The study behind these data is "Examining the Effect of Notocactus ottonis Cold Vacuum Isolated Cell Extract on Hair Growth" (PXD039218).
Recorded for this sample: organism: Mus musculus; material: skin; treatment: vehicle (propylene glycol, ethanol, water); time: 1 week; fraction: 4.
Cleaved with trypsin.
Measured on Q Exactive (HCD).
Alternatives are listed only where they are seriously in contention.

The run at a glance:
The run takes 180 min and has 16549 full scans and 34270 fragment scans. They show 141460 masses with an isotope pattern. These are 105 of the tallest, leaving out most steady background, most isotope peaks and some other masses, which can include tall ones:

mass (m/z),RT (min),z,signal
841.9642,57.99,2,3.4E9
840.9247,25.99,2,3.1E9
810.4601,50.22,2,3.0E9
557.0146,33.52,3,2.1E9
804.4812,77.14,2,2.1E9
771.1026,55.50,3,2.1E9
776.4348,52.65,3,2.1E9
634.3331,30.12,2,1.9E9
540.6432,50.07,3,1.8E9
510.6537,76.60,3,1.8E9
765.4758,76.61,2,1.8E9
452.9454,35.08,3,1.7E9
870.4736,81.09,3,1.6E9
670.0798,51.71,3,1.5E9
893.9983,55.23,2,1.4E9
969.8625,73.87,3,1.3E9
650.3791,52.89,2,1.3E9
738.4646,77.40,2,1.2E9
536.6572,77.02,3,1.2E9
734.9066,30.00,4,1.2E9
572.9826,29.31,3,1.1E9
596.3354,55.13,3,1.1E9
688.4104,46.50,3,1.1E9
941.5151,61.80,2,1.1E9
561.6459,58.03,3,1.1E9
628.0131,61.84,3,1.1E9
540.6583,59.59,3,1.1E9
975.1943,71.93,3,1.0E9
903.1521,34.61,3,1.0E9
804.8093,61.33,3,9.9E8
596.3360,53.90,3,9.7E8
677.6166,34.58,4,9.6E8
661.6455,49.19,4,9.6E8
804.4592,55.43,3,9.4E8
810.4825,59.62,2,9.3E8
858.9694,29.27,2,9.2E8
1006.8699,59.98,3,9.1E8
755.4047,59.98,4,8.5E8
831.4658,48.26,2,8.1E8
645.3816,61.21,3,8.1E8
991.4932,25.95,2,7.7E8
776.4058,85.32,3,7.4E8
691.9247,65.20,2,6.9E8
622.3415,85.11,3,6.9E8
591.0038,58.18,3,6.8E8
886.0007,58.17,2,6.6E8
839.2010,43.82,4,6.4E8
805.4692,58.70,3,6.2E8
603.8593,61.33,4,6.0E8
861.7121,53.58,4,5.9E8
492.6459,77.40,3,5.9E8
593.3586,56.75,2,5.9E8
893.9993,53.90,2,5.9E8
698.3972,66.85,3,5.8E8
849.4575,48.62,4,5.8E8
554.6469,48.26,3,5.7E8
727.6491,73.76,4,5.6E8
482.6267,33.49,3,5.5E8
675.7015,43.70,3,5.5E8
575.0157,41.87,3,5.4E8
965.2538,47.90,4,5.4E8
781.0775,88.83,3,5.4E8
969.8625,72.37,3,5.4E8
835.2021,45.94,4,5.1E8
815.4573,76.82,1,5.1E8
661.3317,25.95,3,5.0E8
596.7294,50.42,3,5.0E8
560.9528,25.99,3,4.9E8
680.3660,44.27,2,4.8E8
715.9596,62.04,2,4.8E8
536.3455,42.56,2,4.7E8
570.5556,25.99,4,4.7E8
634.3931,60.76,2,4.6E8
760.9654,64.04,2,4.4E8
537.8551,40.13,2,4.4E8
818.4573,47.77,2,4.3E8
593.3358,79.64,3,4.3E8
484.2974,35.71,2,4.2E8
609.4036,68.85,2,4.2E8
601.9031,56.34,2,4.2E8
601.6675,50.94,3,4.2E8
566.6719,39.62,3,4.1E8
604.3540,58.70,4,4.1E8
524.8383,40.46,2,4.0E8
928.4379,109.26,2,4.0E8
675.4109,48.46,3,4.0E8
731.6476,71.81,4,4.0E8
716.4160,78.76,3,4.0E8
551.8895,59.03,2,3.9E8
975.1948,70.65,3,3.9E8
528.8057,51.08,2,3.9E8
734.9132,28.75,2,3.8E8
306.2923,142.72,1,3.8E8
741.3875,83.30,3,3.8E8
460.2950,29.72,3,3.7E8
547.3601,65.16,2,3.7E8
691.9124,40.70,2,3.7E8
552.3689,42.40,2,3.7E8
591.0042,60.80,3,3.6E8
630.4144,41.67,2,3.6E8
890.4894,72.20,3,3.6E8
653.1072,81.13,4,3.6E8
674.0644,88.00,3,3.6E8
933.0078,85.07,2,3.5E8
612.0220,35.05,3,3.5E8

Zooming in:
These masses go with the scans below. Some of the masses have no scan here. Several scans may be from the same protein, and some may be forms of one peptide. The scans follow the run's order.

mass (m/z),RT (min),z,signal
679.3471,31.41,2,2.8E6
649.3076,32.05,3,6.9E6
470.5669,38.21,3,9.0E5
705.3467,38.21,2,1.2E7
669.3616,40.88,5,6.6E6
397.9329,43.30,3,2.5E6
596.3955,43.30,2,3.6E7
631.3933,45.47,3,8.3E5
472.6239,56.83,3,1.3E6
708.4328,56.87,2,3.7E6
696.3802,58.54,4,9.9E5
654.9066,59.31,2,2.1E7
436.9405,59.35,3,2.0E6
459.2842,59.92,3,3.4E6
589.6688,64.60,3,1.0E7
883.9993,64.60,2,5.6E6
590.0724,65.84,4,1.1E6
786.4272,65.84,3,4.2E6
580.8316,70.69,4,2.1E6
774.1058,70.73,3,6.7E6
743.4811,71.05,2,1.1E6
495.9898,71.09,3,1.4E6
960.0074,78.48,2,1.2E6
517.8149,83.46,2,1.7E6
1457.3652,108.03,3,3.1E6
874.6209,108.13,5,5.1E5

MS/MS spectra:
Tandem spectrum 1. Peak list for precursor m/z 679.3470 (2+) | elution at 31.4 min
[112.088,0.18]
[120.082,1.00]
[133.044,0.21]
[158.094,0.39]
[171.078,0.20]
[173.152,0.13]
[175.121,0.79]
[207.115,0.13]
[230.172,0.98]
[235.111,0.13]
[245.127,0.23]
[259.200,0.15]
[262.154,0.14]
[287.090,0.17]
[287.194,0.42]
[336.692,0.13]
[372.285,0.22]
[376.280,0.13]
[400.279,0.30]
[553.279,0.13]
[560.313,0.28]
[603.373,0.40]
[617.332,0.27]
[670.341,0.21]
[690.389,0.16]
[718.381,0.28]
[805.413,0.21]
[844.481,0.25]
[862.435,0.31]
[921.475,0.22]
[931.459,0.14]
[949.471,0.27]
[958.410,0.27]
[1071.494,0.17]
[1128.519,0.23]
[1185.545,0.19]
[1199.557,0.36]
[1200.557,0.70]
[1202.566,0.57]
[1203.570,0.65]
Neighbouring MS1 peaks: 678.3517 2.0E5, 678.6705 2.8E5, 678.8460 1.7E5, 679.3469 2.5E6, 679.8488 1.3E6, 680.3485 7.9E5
Fragment assignments:
175.121 y(1) +R
262.154 y(2) +S
553.279 y(5) +GSF
958.410 y(9)
1071.494 y(10) +L
287.194 b(1) +(tmt)-G
400.279 b(2) +L
560.313 b(3) +C(cam)
617.332 b(4) +G
718.381 b(5) +T
805.413 b(6) +S
862.435 b(7) +G
949.471 b(8) +S
158.094 y(1)-NH3
245.127 y(2)-NH3
931.459 b(8)-H2O
259.200 a(1)
372.285 a(2)
690.389 a(5)
921.475 a(8)
670.341 parent-H2O++
207.115 SF-CO internal
235.111 SF internal
112.088 immonium R-NH3
120.082 immonium F
133.044 immonium C(cam)
230.172 whole tag
ID: (tmt)-GLC(cam)GTSGSFSR [very strong]
From: Keratin, type I cuticular Ha6 (Krt36, B1AQ75, Mus musculus) (or a close relative)

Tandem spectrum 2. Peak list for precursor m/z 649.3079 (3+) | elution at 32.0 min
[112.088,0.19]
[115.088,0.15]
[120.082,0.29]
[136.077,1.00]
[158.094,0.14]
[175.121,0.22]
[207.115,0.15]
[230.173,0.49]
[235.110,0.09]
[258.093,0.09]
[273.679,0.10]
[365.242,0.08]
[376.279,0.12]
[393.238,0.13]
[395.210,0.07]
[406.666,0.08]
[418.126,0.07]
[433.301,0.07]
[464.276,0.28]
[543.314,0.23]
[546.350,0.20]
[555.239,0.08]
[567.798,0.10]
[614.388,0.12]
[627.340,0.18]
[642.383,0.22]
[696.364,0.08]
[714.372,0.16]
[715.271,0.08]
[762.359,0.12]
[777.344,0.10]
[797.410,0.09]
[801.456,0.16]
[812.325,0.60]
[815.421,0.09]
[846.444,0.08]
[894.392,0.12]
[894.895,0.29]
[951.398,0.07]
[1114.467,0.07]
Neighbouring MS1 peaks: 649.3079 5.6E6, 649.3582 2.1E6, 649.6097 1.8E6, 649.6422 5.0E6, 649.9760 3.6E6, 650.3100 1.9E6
Fragment assignments:
175.121 y(1) +R
395.210 y(3) +YG
555.239 y(4) +C(cam)
715.271 y(5) +C(cam)
812.325 y(6) +P
406.666 y(6)++
777.344 y(12)++
393.238 b(1) +(tmt)-Y
464.276 b(2) +A
627.340 b(3) +Y
714.372 b(4) +S
815.421 b(5) +T
567.798 b(7)++ +YR
158.094 y(1)-NH3
951.398 y(7)-NH3
1114.467 y(8)-NH3
696.364 b(4)-H2O
797.410 b(5)-H2O
365.242 a(1)
207.115 AY-CO internal
235.110 AY internal
258.093 PC(cam) internal
418.126 PC(cam)C(cam) internal
112.088 immonium R-NH3
136.077 immonium Y
230.173 whole tag
ID: (tmt)-YAYSTYRPC(cam)C(cam)YGR [very strong]
From: Keratin associated protein 22-2 (Krtap22-2, J3QNX6, Mus musculus) (or a close relative)

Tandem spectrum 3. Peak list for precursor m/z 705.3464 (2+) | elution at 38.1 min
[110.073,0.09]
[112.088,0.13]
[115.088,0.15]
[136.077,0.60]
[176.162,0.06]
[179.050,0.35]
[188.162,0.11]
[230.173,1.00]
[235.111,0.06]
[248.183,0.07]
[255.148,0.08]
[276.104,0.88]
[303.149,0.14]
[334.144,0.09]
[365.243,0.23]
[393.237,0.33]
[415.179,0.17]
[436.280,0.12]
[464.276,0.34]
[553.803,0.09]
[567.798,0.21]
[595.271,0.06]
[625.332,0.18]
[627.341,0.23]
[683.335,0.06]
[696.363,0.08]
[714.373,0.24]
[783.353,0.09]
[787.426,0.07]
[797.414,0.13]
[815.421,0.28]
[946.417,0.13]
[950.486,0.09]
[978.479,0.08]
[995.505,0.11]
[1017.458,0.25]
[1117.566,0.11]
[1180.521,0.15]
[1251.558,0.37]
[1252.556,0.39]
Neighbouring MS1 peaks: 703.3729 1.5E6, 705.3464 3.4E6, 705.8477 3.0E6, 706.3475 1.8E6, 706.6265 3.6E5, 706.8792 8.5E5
Compared with scan 2, this peptide measures about 536.22 Da lighter. The peaks in common include that scan's b(1), b(2), b(3), b(4), b(5) and b(7)++. Moved by the same mass: scan 2's y(5) to 179.050 (y(1) here), y(6) to 276.104 (y(2) here).
Fragment assignments:
179.050 y(1) +C(cam)
276.104 y(2) +P
595.271 y(4) +YR
783.353 y(6) +ST
946.417 y(7) +Y
1017.458 y(8) +A
393.237 b(1) +(tmt)-Y
464.276 b(2) +A
627.341 b(3) +Y
714.373 b(4) +S
815.421 b(5) +T
978.479 b(6) +Y
567.798 b(7)++ +R
415.179 y(3)-NH3
696.363 b(4)-H2O
797.414 b(5)-H2O
1117.566 b(7)-NH3
365.243 a(1)
436.280 a(2)
787.426 a(5)
950.486 a(6)
235.111 AY internal
112.088 immonium R-NH3
136.077 immonium Y
230.173 whole tag
ID: (tmt)-YAYSTYRPC(cam) [very strong]
From: Keratin associated protein 22-2 (Krtap22-2, J3QNX6, Mus musculus) (or a close relative)

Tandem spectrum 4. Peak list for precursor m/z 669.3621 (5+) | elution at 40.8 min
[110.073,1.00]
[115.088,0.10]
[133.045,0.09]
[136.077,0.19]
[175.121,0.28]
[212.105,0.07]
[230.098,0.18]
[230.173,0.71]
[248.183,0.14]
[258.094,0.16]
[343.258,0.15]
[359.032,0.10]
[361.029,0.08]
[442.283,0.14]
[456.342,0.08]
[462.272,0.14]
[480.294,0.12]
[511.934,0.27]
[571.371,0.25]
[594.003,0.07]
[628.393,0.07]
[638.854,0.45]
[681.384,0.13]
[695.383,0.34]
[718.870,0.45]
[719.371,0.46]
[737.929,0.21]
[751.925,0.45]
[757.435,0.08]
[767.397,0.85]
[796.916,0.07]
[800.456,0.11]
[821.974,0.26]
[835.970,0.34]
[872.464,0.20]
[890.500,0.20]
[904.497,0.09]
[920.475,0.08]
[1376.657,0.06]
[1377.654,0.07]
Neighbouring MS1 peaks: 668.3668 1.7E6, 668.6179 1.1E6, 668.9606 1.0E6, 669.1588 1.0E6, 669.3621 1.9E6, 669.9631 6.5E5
Fragment assignments:
175.121 y(1) +R
442.283 y(4) +PAV
480.294 y(6)++ +C(cam)K(tmt)
638.854 y(9)++ +STE
718.870 y(10)++ +C(cam)
767.397 y(11)++ +P
511.934 y(11)+++
343.258 b(1) +(tmt)-L
456.342 b(2) +L
571.371 b(3) +D
628.393 b(4) +G
757.435 b(5) +E
872.464 b(6) +D
695.383 b(8)++ +C(cam)K(tmt)
751.925 b(9)++ +L
800.456 b(10)++ +P
835.970 b(11)++ +A
904.497 b(12)++ +H
230.098 PC(cam)-CO internal
258.094 PC(cam) internal
110.073 immonium H
133.045 immonium C(cam)
230.173 whole tag
719.371 y(10)++ iso1
ID: (tmt)-LLDGEDC(cam)K(tmt)LPAHPC(cam)STEC(cam)K(tmt)PAVR picked at isotope +2 [very strong]
From: Keratin, type I cuticular Ha6 (Krt36, B1AQ75, Mus musculus) (or a close relative)

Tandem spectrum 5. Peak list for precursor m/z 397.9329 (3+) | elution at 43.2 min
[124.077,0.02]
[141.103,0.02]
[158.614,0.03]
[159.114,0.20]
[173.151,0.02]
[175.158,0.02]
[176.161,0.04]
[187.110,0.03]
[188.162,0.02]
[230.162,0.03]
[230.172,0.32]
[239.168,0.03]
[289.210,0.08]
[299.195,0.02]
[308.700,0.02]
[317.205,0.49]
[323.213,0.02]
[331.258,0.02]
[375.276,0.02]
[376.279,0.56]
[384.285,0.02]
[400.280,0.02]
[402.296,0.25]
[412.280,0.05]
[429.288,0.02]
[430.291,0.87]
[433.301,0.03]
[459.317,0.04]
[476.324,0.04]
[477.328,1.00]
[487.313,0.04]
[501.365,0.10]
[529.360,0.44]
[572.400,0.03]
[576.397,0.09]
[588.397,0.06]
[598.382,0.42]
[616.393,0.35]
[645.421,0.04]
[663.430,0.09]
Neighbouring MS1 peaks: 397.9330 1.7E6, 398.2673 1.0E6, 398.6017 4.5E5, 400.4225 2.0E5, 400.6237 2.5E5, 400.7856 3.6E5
Fragment assignments:
376.279 y(1) +K(tmt)
477.328 y(2) +T
239.168 y(2)++
576.397 y(3) +V
663.430 y(4) +S
317.205 b(1) +(tmt)-S
430.291 b(2) +L
529.360 b(3) +V
616.393 b(4) +S
459.317 y(2)-H2O
230.162 y(2)-H2O++
645.421 y(4)-H2O
323.213 y(4)-H2O++
429.288 y(6)-H2O++
412.280 b(2)-H2O
598.382 b(4)-H2O
289.210 a(1)
402.296 a(2)
501.365 a(3)
588.397 a(4)
159.114 VS-CO internal
187.110 VS internal
230.172 whole tag
ID: (tmt)-SLVSVTK(tmt) [very strong]
From: Heat shock protein HSP 90-beta (Hsp90ab1, P11499, Mus musculus)

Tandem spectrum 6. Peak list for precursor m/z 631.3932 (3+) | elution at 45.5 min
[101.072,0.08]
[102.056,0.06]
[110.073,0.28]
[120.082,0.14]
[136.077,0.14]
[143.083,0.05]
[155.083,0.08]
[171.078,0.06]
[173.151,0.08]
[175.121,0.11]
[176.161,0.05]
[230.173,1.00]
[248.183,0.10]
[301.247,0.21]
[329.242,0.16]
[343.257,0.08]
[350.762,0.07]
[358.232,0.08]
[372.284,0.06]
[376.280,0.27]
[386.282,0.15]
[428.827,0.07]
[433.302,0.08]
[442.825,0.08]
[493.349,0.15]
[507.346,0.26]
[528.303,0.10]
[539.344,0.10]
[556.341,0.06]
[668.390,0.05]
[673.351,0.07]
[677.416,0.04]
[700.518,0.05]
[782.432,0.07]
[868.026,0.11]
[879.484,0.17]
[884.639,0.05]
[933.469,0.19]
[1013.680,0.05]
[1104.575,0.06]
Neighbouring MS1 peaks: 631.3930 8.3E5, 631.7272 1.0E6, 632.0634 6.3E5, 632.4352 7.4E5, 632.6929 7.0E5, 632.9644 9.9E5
Fragment assignments:
376.280 y(1) +K(tmt)
539.344 y(2) +Y
668.390 y(3) +E
782.432 y(4) +N
879.484 y(5) +P
343.257 b(1) +(tmt)-L
700.518 b(2) +K(tmt)
350.762 b(2)++
386.282 b(3)++ +A
884.639 b(4) +I
442.825 b(4)++
1013.680 b(5) +E
507.346 b(5)++
677.416 b(8)++ +PNE
102.056 immonium E
136.077 immonium Y
230.173 whole tag
ID: (tmt)-LK(tmt)AIEPNEYK(tmt) [very strong]
From: Gamma-glutamylcyclotransferase (Ggct, Q9D7X8, Mus musculus)

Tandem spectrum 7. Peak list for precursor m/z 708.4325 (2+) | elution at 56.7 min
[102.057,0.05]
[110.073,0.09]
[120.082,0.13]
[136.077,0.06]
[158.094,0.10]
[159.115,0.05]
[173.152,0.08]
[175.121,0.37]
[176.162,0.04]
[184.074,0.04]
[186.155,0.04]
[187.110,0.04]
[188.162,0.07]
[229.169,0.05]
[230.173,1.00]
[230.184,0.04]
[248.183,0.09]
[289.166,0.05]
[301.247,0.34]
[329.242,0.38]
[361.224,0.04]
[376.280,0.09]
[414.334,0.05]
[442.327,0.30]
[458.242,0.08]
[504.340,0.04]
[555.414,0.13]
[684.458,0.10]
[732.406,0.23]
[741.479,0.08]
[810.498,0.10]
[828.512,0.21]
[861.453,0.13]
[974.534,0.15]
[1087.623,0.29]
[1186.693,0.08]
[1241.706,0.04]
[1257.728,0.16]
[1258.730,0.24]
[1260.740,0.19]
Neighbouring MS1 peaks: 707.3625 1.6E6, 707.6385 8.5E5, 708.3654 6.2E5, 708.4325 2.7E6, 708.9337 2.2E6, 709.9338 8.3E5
Fragment assignments:
175.121 y(1) +R
361.224 y(3) +SV
732.406 y(7)
861.453 y(8) +E
974.534 y(9) +I
1087.623 y(10) +L
329.242 b(1) +(tmt)-V
442.327 b(2) +L
555.414 b(3) +I
684.458 b(4) +E
741.479 b(5) +G
828.512 b(6) +S
158.094 y(1)-NH3
458.242 y(4)-NH3
810.498 b(6)-H2O
301.247 a(1)
414.334 a(2)
159.115 SV-CO internal
187.110 SV internal
102.057 immonium E
230.173 whole tag
ID: (tmt)-VLIEGSINSVR [very strong]
From: Actin-related protein 2/3 complex subunit 4 (Arpc4, P59999, Mus musculus)

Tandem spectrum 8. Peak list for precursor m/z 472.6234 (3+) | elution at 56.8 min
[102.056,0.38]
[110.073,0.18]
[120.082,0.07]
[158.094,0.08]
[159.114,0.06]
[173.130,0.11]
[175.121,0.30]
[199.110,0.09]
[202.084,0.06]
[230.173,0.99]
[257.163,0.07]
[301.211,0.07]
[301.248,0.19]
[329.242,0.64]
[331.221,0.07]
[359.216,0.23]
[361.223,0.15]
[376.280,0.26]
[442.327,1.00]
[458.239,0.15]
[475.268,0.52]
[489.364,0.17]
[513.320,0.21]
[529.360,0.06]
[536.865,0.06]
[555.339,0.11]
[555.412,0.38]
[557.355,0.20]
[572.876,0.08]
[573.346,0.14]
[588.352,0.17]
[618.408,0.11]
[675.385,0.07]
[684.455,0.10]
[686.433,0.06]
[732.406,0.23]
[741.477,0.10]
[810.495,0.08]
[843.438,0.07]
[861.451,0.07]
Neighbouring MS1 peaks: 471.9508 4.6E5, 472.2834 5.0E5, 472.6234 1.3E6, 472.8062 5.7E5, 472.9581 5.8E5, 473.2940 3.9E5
Same neutral mass as scan 7, in a different charge state and at about the same time. Recurring here: scan 7's b(2), b(3), b(4), b(5), y(1), y(3), y(7) and y(8).
Fragment assignments:
175.121 y(1) +R
361.223 y(3) +SV
475.268 y(4) +N
588.352 y(5) +I
675.385 y(6) +S
732.406 y(7) +G
861.451 y(8) +E
329.242 b(1) +(tmt)-V
442.327 b(2) +L
555.412 b(3) +I
684.455 b(4) +E
741.477 b(5) +G
158.094 y(1)-NH3
257.163 y(2)-NH3
458.239 y(4)-NH3
843.438 y(8)-H2O
810.495 b(6)-H2O
301.248 a(1)
202.084 NS internal
102.056 immonium E
230.173 whole tag
ID: (tmt)-VLIEGSINSVR [very strong]
From: Actin-related protein 2/3 complex subunit 4 (Arpc4, P59999, Mus musculus)

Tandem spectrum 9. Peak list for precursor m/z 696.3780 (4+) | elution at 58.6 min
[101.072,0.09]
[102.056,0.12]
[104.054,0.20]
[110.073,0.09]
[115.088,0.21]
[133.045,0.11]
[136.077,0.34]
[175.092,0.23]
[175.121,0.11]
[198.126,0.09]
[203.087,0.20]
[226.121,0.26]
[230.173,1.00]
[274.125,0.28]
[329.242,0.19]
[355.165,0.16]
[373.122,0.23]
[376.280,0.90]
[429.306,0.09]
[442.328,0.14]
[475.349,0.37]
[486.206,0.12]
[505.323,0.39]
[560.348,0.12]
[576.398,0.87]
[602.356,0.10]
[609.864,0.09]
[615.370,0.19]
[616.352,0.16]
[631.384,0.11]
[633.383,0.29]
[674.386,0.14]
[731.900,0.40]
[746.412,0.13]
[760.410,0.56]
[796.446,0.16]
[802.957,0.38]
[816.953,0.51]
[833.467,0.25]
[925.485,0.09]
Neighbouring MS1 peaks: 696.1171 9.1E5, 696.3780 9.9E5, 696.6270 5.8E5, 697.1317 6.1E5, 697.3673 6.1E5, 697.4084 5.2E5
Fragment assignments:
376.280 y(1) +K(tmt)
505.323 y(2) +E
633.383 y(3) +Q
796.446 y(4) +Y
925.485 y(5) +E
329.242 b(1) +(tmt)-V
442.328 b(2) +I
602.356 b(3) +C(cam)
609.864 b(7)++
674.386 b(8)++ +E
731.900 b(9)++ +N(deam)
760.410 b(10)++ +G
816.953 b(11)++ +L
615.370 y(3)-H2O
616.352 y(3)-NH3
198.126 PQ-CO internal
226.121 PQ internal
274.125 IC(cam) internal
355.165 PQE internal
429.306 AK(tmt) internal
101.072 immonium Q
102.056 immonium E
104.054 immonium M
133.045 immonium C(cam)
136.077 immonium Y
230.173 whole tag
ID: (tmt)-VIC(cam)MGAK(tmt)EN(deam)GLPQEYQEK(tmt) [very strong]
From: Gamma-glutamylcyclotransferase (Ggct, Q9D7X8, Mus musculus)

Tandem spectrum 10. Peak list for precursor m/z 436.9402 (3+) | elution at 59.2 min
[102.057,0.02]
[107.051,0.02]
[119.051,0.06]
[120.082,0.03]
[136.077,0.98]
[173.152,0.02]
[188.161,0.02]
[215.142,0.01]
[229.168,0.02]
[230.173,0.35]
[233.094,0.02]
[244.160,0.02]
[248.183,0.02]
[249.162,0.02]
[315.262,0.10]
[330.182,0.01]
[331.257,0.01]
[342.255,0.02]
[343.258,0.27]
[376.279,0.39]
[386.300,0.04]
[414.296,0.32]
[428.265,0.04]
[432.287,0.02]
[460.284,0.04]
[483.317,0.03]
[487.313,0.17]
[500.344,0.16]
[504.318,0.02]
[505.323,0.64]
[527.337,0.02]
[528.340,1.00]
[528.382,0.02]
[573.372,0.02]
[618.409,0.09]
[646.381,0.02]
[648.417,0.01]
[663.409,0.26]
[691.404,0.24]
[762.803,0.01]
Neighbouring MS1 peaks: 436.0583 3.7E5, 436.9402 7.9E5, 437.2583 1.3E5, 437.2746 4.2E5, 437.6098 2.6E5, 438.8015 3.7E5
Fragment assignments:
376.279 y(1) +K(tmt)
505.323 y(2) +E
618.409 y(3) +L
343.258 b(1) +(tmt)-L
414.296 b(2) +A
528.340 b(3) +N
691.404 b(4) +Y
487.313 y(2)-H2O
244.160 y(2)-H2O++
315.262 a(1)
386.300 a(2)
500.344 a(3)
663.409 a(4)
102.057 immonium E
136.077 immonium Y
230.173 whole tag
ID: (tmt)-LANYLEK(tmt) [very strong]
From: Keratin, type I cuticular Ha6 (Krt36, B1AQ75, Mus musculus) (or a close relative)

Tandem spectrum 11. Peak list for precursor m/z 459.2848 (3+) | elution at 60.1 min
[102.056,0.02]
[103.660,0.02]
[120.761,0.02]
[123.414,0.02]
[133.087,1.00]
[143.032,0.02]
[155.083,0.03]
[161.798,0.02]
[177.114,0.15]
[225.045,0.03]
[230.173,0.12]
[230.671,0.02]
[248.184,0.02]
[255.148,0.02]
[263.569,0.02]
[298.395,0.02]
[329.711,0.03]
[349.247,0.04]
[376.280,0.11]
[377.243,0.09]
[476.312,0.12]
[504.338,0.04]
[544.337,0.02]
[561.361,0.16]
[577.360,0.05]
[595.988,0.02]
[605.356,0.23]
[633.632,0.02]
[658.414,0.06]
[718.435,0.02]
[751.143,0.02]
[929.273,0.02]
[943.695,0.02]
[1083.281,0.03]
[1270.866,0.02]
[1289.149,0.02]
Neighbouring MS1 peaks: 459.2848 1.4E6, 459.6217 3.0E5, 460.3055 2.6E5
Fragment assignments:
376.280 y(1) +K(tmt)
504.338 y(2) +Q
561.361 y(3) +G
658.414 y(4) +P
329.711 y(4)++
377.243 b(1) +(tmt)-F
476.312 b(2) +V
605.356 b(3) +E
718.435 b(4) +I
544.337 y(3)-NH3
349.247 a(1)
577.360 a(3)
102.056 immonium E
230.173 whole tag
ID: (tmt)-FVEIPGQK(tmt) [strong]
From: Lupus La protein homolog (Ssb, P32067, Mus musculus)

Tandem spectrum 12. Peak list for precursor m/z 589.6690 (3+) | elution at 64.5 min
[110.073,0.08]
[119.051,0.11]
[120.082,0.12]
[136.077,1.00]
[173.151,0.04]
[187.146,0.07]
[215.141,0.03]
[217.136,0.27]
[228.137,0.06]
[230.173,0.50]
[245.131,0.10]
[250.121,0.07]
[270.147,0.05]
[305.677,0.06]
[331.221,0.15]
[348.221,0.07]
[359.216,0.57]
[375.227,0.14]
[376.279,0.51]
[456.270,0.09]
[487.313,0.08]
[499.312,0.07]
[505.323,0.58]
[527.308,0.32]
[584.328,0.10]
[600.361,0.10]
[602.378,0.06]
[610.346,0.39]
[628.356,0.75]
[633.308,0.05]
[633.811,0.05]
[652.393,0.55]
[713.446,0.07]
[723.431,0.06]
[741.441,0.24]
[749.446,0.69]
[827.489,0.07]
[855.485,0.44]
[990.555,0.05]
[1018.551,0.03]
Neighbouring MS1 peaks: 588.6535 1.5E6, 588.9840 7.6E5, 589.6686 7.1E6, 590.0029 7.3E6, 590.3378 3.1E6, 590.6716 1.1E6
Fragment assignments:
376.279 y(1) +K(tmt)
505.323 y(2) +E
652.393 y(3) +F
749.446 y(4) +P
375.227 y(4)++
359.216 b(1) +(tmt)-E
456.270 b(2) +P
527.308 b(3) +A
628.356 b(4) +T
741.441 b(5) +I
855.485 b(6) +N
1018.551 b(7) +Y
487.313 y(2)-H2O
610.346 b(4)-H2O
723.431 b(5)-H2O
331.221 a(1)
499.312 a(3)
600.361 a(4)
713.446 a(5)
827.489 a(6)
990.555 a(7)
187.146 TI-CO internal
215.141 TI internal
217.136 PF-CO internal
228.137 IN internal
245.131 PF internal
270.147 PAT internal
120.082 immonium F
136.077 immonium Y
230.173 whole tag
ID: (tmt)-EPATINYPFEK(tmt) [very strong]
From: NADH dehydrogenase [ubiquinone] iron-sulfur protein 8, mitochondrial (Ndufs8, Q8K3J1, Mus musculus)

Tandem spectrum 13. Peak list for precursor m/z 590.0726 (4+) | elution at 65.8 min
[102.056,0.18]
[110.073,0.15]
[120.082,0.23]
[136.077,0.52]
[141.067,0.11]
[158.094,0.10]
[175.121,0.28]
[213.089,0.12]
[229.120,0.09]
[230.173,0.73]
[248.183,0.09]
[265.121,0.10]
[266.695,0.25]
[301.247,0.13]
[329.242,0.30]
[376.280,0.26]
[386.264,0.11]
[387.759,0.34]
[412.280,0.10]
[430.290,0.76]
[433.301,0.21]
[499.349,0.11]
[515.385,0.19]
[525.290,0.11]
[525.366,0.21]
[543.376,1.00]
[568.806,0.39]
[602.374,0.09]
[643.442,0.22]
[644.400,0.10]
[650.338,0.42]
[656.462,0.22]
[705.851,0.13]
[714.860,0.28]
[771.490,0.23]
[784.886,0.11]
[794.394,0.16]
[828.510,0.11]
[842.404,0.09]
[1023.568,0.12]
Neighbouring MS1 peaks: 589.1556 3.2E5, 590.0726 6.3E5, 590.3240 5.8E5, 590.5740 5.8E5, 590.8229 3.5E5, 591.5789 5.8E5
Fragment assignments:
175.121 y(1) +R
266.695 y(2)++ +K(tmt)
387.759 y(4)++ +LE
525.290 y(6)++ +C(cam)D
568.806 y(7)++ +S
650.338 y(8)++ +Y
714.860 y(9)++ +E
329.242 b(1) +(tmt)-V
430.290 b(2) +T
543.376 b(3) +L
656.462 b(4) +L
771.490 b(5) +D
828.510 b(6) +G
158.094 y(1)-NH3
644.400 y(3)-NH3
705.851 y(9)-H2O++
784.886 y(11)-H2O++
842.404 y(12)-H2O++
412.280 b(2)-H2O
525.366 b(3)-H2O
301.247 a(1)
515.385 a(3)
229.120 LD internal
102.056 immonium E
136.077 immonium Y
230.173 whole tag
ID: (tmt)-VTLLDGTEYSC(cam)DLEK(tmt)R [very strong]
From: Band 4.1-like protein 2 (Epb41l2, O70318, Mus musculus)

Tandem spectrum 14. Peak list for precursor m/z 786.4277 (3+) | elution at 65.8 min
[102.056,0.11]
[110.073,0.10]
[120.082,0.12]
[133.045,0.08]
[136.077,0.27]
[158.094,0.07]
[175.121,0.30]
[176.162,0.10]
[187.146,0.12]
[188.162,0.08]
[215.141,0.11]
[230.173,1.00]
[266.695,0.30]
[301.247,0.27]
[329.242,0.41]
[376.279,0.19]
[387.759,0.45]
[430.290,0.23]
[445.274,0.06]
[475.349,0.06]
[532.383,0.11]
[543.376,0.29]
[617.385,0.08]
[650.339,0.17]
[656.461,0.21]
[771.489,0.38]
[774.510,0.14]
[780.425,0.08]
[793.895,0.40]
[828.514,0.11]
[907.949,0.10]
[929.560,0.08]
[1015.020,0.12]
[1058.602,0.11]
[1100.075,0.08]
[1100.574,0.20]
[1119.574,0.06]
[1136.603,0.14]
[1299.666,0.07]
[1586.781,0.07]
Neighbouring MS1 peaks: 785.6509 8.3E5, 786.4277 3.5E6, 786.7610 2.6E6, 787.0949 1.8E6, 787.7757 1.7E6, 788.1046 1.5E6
Same neutral mass as scan 13, in a different charge state and at about the same time. The peaks in common include that scan's b(3), b(4), b(5), b(6), y(1), y(2)++, y(4)++ and y(8)++.
Fragment assignments:
175.121 y(1) +R
532.383 y(2) +K(tmt)
266.695 y(2)++
774.510 y(4) +LE
387.759 y(4)++
445.274 y(5)++ +D
1136.603 y(7) +SC(cam)
1299.666 y(8) +Y
650.339 y(8)++
1586.781 y(11) +GTE
793.895 y(11)++
907.949 y(13)++ +LD
1015.020 y(15)++ +TL
329.242 b(1) +(tmt)-V
430.290 b(2) +T
543.376 b(3) +L
656.461 b(4) +L
771.489 b(5) +D
828.514 b(6) +G
929.560 b(7) +T
1058.602 b(8) +E
158.094 y(1)-NH3
1119.574 y(7)-NH3
301.247 a(1)
780.425 parent-H2O+++
187.146 TL-CO internal
215.141 TL internal
102.056 immonium E
133.045 immonium C(cam)
136.077 immonium Y
230.173 whole tag
ID: (tmt)-VTLLDGTEYSC(cam)DLEK(tmt)R [very strong]
From: Band 4.1-like protein 2 (Epb41l2, O70318, Mus musculus)

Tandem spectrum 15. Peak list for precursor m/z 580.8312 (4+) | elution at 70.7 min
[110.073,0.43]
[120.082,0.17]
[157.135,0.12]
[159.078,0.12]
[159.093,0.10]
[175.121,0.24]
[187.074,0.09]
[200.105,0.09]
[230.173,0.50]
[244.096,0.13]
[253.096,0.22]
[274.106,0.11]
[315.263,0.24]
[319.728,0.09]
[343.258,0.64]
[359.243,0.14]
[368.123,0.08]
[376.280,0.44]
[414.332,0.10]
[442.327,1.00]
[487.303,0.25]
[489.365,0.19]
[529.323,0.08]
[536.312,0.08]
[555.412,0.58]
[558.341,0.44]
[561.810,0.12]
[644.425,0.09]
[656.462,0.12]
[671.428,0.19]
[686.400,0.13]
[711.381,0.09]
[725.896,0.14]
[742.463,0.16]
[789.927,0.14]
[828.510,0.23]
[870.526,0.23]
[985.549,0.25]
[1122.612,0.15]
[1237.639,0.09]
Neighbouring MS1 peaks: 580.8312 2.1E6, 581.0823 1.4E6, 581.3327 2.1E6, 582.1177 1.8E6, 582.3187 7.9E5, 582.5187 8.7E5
Fragment assignments:
175.121 y(1) +R
359.243 y(3) +AI
487.303 y(4) +Q
558.341 y(5) +A
671.428 y(6) +L
742.463 y(7) +A
870.526 y(8) +Q
985.549 y(9) +D
1122.612 y(10) +H
561.810 y(10)++
1237.639 y(11) +D
711.381 y(13)++ +AL
343.258 b(1) +(tmt)-I
442.327 b(2) +V
555.412 b(3) +I
656.462 b(4) +T
828.510 b(6) +GD
725.896 b(12)++
789.927 b(13)++ +Q
315.263 a(1)
414.332 a(2)
159.078 TG internal
187.074 DA internal
200.105 QA internal
244.096 DQ internal
253.096 DH internal
274.106 TGD internal
368.123 DHD internal
110.073 immonium H
230.173 whole tag
ID: (tmt)-IVITGDAALDHDQALAQAIR [very strong]
From: Band 4.1-like protein 2 (Epb41l2, O70318, Mus musculus)

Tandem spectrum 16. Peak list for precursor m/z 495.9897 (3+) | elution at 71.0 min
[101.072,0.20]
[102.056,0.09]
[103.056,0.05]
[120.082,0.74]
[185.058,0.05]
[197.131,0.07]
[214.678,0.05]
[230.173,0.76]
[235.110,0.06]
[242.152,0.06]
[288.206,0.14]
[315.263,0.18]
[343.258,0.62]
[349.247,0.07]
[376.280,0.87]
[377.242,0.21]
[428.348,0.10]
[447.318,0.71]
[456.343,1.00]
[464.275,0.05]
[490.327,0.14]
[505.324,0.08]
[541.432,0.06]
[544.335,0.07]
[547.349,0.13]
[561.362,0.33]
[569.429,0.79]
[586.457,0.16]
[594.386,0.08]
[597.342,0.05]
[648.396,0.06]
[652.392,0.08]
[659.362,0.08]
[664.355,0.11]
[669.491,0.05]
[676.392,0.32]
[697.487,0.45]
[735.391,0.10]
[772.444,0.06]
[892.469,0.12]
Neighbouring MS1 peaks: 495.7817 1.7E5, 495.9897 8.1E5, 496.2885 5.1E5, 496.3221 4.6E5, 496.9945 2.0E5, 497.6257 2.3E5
Fragment assignments:
376.280 y(1) +K(tmt)
447.318 y(2) +A
561.362 y(3) +N
676.392 y(4) +D
343.258 b(1) +(tmt)-L
456.343 b(2) +I
569.429 b(3) +L
697.487 b(4) +Q
544.335 y(3)-NH3
659.362 y(4)-NH3
772.444 y(5)-NH3
315.263 a(1)
428.348 a(2)
541.432 a(3)
669.491 a(4)
242.152 LQ internal
101.072 immonium Q
230.173 whole tag
ID: (tmt)-LILQIDNAK(tmt) [very strong]
From: Keratin, type I cuticular Ha6 (Krt36, B1AQ75, Mus musculus) (or a close relative)

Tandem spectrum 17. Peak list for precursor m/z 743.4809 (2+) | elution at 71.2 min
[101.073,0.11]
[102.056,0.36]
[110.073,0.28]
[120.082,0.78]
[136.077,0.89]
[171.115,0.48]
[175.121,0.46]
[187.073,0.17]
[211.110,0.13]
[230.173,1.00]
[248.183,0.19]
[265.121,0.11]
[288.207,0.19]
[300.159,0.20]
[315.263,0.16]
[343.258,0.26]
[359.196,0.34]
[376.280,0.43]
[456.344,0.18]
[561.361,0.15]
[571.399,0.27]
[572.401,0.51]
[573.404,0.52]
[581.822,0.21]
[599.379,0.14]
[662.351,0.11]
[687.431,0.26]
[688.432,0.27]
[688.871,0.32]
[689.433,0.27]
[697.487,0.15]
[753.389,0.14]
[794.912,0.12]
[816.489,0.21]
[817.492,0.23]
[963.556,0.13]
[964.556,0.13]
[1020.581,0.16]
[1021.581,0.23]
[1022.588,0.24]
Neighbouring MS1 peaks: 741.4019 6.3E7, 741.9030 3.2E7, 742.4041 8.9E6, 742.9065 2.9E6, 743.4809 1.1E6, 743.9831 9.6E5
The same neutral mass as scan 16, in a different charge state and at about the same time. Recurring here: that scan's b(1), b(2), b(4), y(1) and y(3).
Fragment assignments:
376.280 y(1) +K(tmt)
561.361 y(3) +NA
343.258 b(1) +(tmt)-L
456.344 b(2) +I
697.487 b(4) +LQ
315.263 a(1)
101.073 immonium Q
230.173 whole tag
ID: (tmt)-LILQIDNAK(tmt) [strong]
From: Keratin, type I cuticular Ha6 (Krt36, B1AQ75, Mus musculus) (or a close relative)

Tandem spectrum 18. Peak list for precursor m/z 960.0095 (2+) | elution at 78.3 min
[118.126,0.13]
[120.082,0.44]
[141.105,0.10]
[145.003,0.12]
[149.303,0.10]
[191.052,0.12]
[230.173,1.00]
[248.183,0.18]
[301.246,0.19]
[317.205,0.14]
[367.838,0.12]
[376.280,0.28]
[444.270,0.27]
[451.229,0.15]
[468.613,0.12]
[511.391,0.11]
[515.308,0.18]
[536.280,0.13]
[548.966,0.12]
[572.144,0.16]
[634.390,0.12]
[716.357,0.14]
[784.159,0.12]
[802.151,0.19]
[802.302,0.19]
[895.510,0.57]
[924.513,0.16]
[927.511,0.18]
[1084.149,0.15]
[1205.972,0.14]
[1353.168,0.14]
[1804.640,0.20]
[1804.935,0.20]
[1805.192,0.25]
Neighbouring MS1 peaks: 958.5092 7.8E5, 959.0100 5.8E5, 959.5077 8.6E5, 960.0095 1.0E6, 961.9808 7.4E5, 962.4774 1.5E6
Fragment assignments: no ion series assigned
ID: no reliable match

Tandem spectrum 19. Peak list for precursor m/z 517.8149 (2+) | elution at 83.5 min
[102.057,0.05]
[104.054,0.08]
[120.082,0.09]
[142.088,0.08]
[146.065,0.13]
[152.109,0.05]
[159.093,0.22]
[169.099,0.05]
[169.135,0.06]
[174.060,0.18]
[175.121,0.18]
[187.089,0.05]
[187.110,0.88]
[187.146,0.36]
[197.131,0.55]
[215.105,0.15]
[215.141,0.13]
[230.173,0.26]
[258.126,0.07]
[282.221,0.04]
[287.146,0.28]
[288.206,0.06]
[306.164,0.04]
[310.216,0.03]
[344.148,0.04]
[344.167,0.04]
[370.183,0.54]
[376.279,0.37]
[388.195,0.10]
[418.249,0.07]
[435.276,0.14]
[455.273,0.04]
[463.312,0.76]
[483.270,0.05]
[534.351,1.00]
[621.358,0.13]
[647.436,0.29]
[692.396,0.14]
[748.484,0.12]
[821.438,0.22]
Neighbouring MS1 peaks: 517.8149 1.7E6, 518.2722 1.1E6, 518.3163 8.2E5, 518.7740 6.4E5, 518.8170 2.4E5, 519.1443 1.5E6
Fragment assignments:
376.279 y(1) +K(tmt)
463.312 y(2) +S
534.351 y(3) +A
647.436 y(4) +L
748.484 y(5) +T
174.060 b(1) +(ac)-M
287.146 b(2) +L
388.195 b(3) +T
370.183 b(3)-H2O
483.270 b(4)-H2O
146.065 a(1)
187.146 LT-CO internal
197.131 LT-H2O internal
215.141 LT internal
104.054 immonium M
230.173 whole tag
ID: (ac)-MLTLASK(tmt) [very strong]
From: NEDD8-conjugating enzyme UBE2F (Ube2f, Q9CY34, Mus musculus) (or a close relative)

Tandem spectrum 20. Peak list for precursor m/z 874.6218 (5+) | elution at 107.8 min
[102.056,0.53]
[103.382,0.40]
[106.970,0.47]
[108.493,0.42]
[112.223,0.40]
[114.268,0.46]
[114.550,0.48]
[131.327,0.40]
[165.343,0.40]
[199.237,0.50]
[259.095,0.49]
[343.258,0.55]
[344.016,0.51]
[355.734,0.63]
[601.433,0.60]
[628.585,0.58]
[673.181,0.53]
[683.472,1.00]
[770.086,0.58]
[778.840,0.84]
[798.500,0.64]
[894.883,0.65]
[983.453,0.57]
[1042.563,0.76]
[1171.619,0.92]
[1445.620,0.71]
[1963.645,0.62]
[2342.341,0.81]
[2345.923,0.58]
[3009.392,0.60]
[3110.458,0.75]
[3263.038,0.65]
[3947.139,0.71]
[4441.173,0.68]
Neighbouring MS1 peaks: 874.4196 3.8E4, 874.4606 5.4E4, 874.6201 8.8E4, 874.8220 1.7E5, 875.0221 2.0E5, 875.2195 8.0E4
Fragment assignments:
894.883 y(16)++
343.258 b(1) +(tmt)-L
683.472 b(5)
798.500 b(6) +D
1042.563 b(8) +ED
1171.619 b(9) +E
102.056 immonium E
ID: (tmt)-LGLGIDEDEVTAEEPSAAVPDEIPPLEGDEDASRMEEVD picked at isotope +1 [weak]
From: Heat shock protein HSP 90-beta (Hsp90ab1, P11499, Mus musculus), if the peptide is right

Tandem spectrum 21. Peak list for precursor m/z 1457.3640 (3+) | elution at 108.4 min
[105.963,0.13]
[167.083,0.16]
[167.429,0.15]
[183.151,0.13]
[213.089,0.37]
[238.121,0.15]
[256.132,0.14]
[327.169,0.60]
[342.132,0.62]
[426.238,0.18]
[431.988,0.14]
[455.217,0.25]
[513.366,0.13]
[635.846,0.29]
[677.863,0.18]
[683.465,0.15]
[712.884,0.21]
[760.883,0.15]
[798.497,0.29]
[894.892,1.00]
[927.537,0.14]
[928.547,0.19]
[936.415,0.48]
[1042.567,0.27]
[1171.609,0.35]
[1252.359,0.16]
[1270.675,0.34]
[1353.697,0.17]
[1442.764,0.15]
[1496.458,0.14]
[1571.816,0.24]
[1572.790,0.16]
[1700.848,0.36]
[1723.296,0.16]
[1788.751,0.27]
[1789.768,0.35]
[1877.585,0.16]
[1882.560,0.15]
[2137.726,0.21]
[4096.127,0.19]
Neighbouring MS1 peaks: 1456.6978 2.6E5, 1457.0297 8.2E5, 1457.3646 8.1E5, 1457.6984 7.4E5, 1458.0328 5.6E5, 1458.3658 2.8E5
Fragment assignments:
936.415 y(8)
1788.751 y(16)
894.892 y(16)++
513.366 b(3) +(tmt)-LGL
683.465 b(5) +GI
798.497 b(6) +D
927.537 b(7) +E
1042.567 b(8) +D
1171.609 b(9) +E
1270.675 b(10) +V
1442.764 b(12) +TA
1571.816 b(13) +E
1700.848 b(14) +E
213.089 PD internal
238.121 PSA-H2O internal
256.132 PSA internal
327.169 PSAA internal
342.132 PDE internal
426.238 PSAAV internal
455.217 PDEI internal
928.547 b(7) iso1
1789.768 y(16) iso1
ID: (tmt)-LGLGIDEDEVTAEEPSAAVPDEIPPLEGDEDASRMEEVD picked at isotope +2 [strong]
From: Heat shock protein HSP 90-beta (Hsp90ab1, P11499, Mus musculus)

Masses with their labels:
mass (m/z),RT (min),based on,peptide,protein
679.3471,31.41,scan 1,(tmt)-GLC(cam)GTSGSFSR,Krt36 (or a close relative)
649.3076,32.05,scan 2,(tmt)-YAYSTYRPC(cam)C(cam)YGR,Krtap22-2 (or a close relative)
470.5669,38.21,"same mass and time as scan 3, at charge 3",(tmt)-YAYSTYRPC(cam),Krtap22-2 (or a close relative)
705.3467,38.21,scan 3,(tmt)-YAYSTYRPC(cam),Krtap22-2 (or a close relative)
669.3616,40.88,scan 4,(tmt)-LLDGEDC(cam)K(tmt)LPAHPC(cam)STEC(cam)K(tmt)PAVR picked at isotope +2,Krt36 (or a close relative)
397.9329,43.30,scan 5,(tmt)-SLVSVTK(tmt),Hsp90ab1
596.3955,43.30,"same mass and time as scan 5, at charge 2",(tmt)-SLVSVTK(tmt),Hsp90ab1
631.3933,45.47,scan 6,(tmt)-LK(tmt)AIEPNEYK(tmt),Ggct
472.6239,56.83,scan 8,(tmt)-VLIEGSINSVR,Arpc4
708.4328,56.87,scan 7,(tmt)-VLIEGSINSVR,Arpc4
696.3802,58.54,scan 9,(tmt)-VIC(cam)MGAK(tmt)EN(deam)GLPQEYQEK(tmt),Ggct
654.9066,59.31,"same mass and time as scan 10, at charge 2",(tmt)-LANYLEK(tmt),Krt36 (or a close relative)
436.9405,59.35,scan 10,(tmt)-LANYLEK(tmt),Krt36 (or a close relative)
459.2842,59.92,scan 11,(tmt)-FVEIPGQK(tmt),Ssb
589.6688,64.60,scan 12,(tmt)-EPATINYPFEK(tmt),Ndufs8
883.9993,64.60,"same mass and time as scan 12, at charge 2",(tmt)-EPATINYPFEK(tmt),Ndufs8
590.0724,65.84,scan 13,(tmt)-VTLLDGTEYSC(cam)DLEK(tmt)R,Epb41l2
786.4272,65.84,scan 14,(tmt)-VTLLDGTEYSC(cam)DLEK(tmt)R,Epb41l2
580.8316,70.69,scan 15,(tmt)-IVITGDAALDHDQALAQAIR,Epb41l2
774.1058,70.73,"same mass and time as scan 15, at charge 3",(tmt)-IVITGDAALDHDQALAQAIR,Epb41l2
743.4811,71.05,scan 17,(tmt)-LILQIDNAK(tmt),Krt36 (or a close relative)
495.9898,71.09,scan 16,(tmt)-LILQIDNAK(tmt),Krt36 (or a close relative)
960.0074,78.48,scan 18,no label,-
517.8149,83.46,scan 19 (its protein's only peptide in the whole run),(ac)-MLTLASK(tmt),Ube2f (or a close relative) (rests on one peptide)
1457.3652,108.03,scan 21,(tmt)-LGLGIDEDEVTAEEPSAAVPDEIPPLEGDEDASRMEEVD picked at isotope +2,Hsp90ab1
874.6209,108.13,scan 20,(tmt)-LGLGIDEDEVTAEEPSAAVPDEIPPLEGDEDASRMEEVD picked at isotope +1 (uncertain),"Hsp90ab1, if the peptide is right"

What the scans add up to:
- Scans 1, 4, 10, 16 and 17: 4 peptides of Keratin, type I cuticular Ha6 (Krt36, B1AQ75, Mus musculus). These scans cover residues 17-27, 104-110, 164-172 and 396-418 of its 473 residues. 1 of the peptides could also come from a close relative.
- Scans 2 and 3: 2 peptides of Keratin associated protein 22-2 (Krtap22-2, J3QNX6, Mus musculus). These scans cover residues 50-62 of its 67 residues.
- Scans 5 and 21: 2 peptides of Heat shock protein HSP 90-beta (Hsp90ab1, P11499, Mus musculus). These scans cover residues 532-538 and 686-724 of its 724 residues. Scan 20 may belong here too.
- Scans 6 and 9: 2 peptides of Gamma-glutamylcyclotransferase (Ggct, Q9D7X8, Mus musculus). These scans cover residues 142-169 of its 188 residues.
- Scans 13, 14 and 15: 2 peptides of Band 4.1-like protein 2 (Epb41l2, O70318, Mus musculus). These scans cover residues 215-230 and 941-960 of its 988 residues.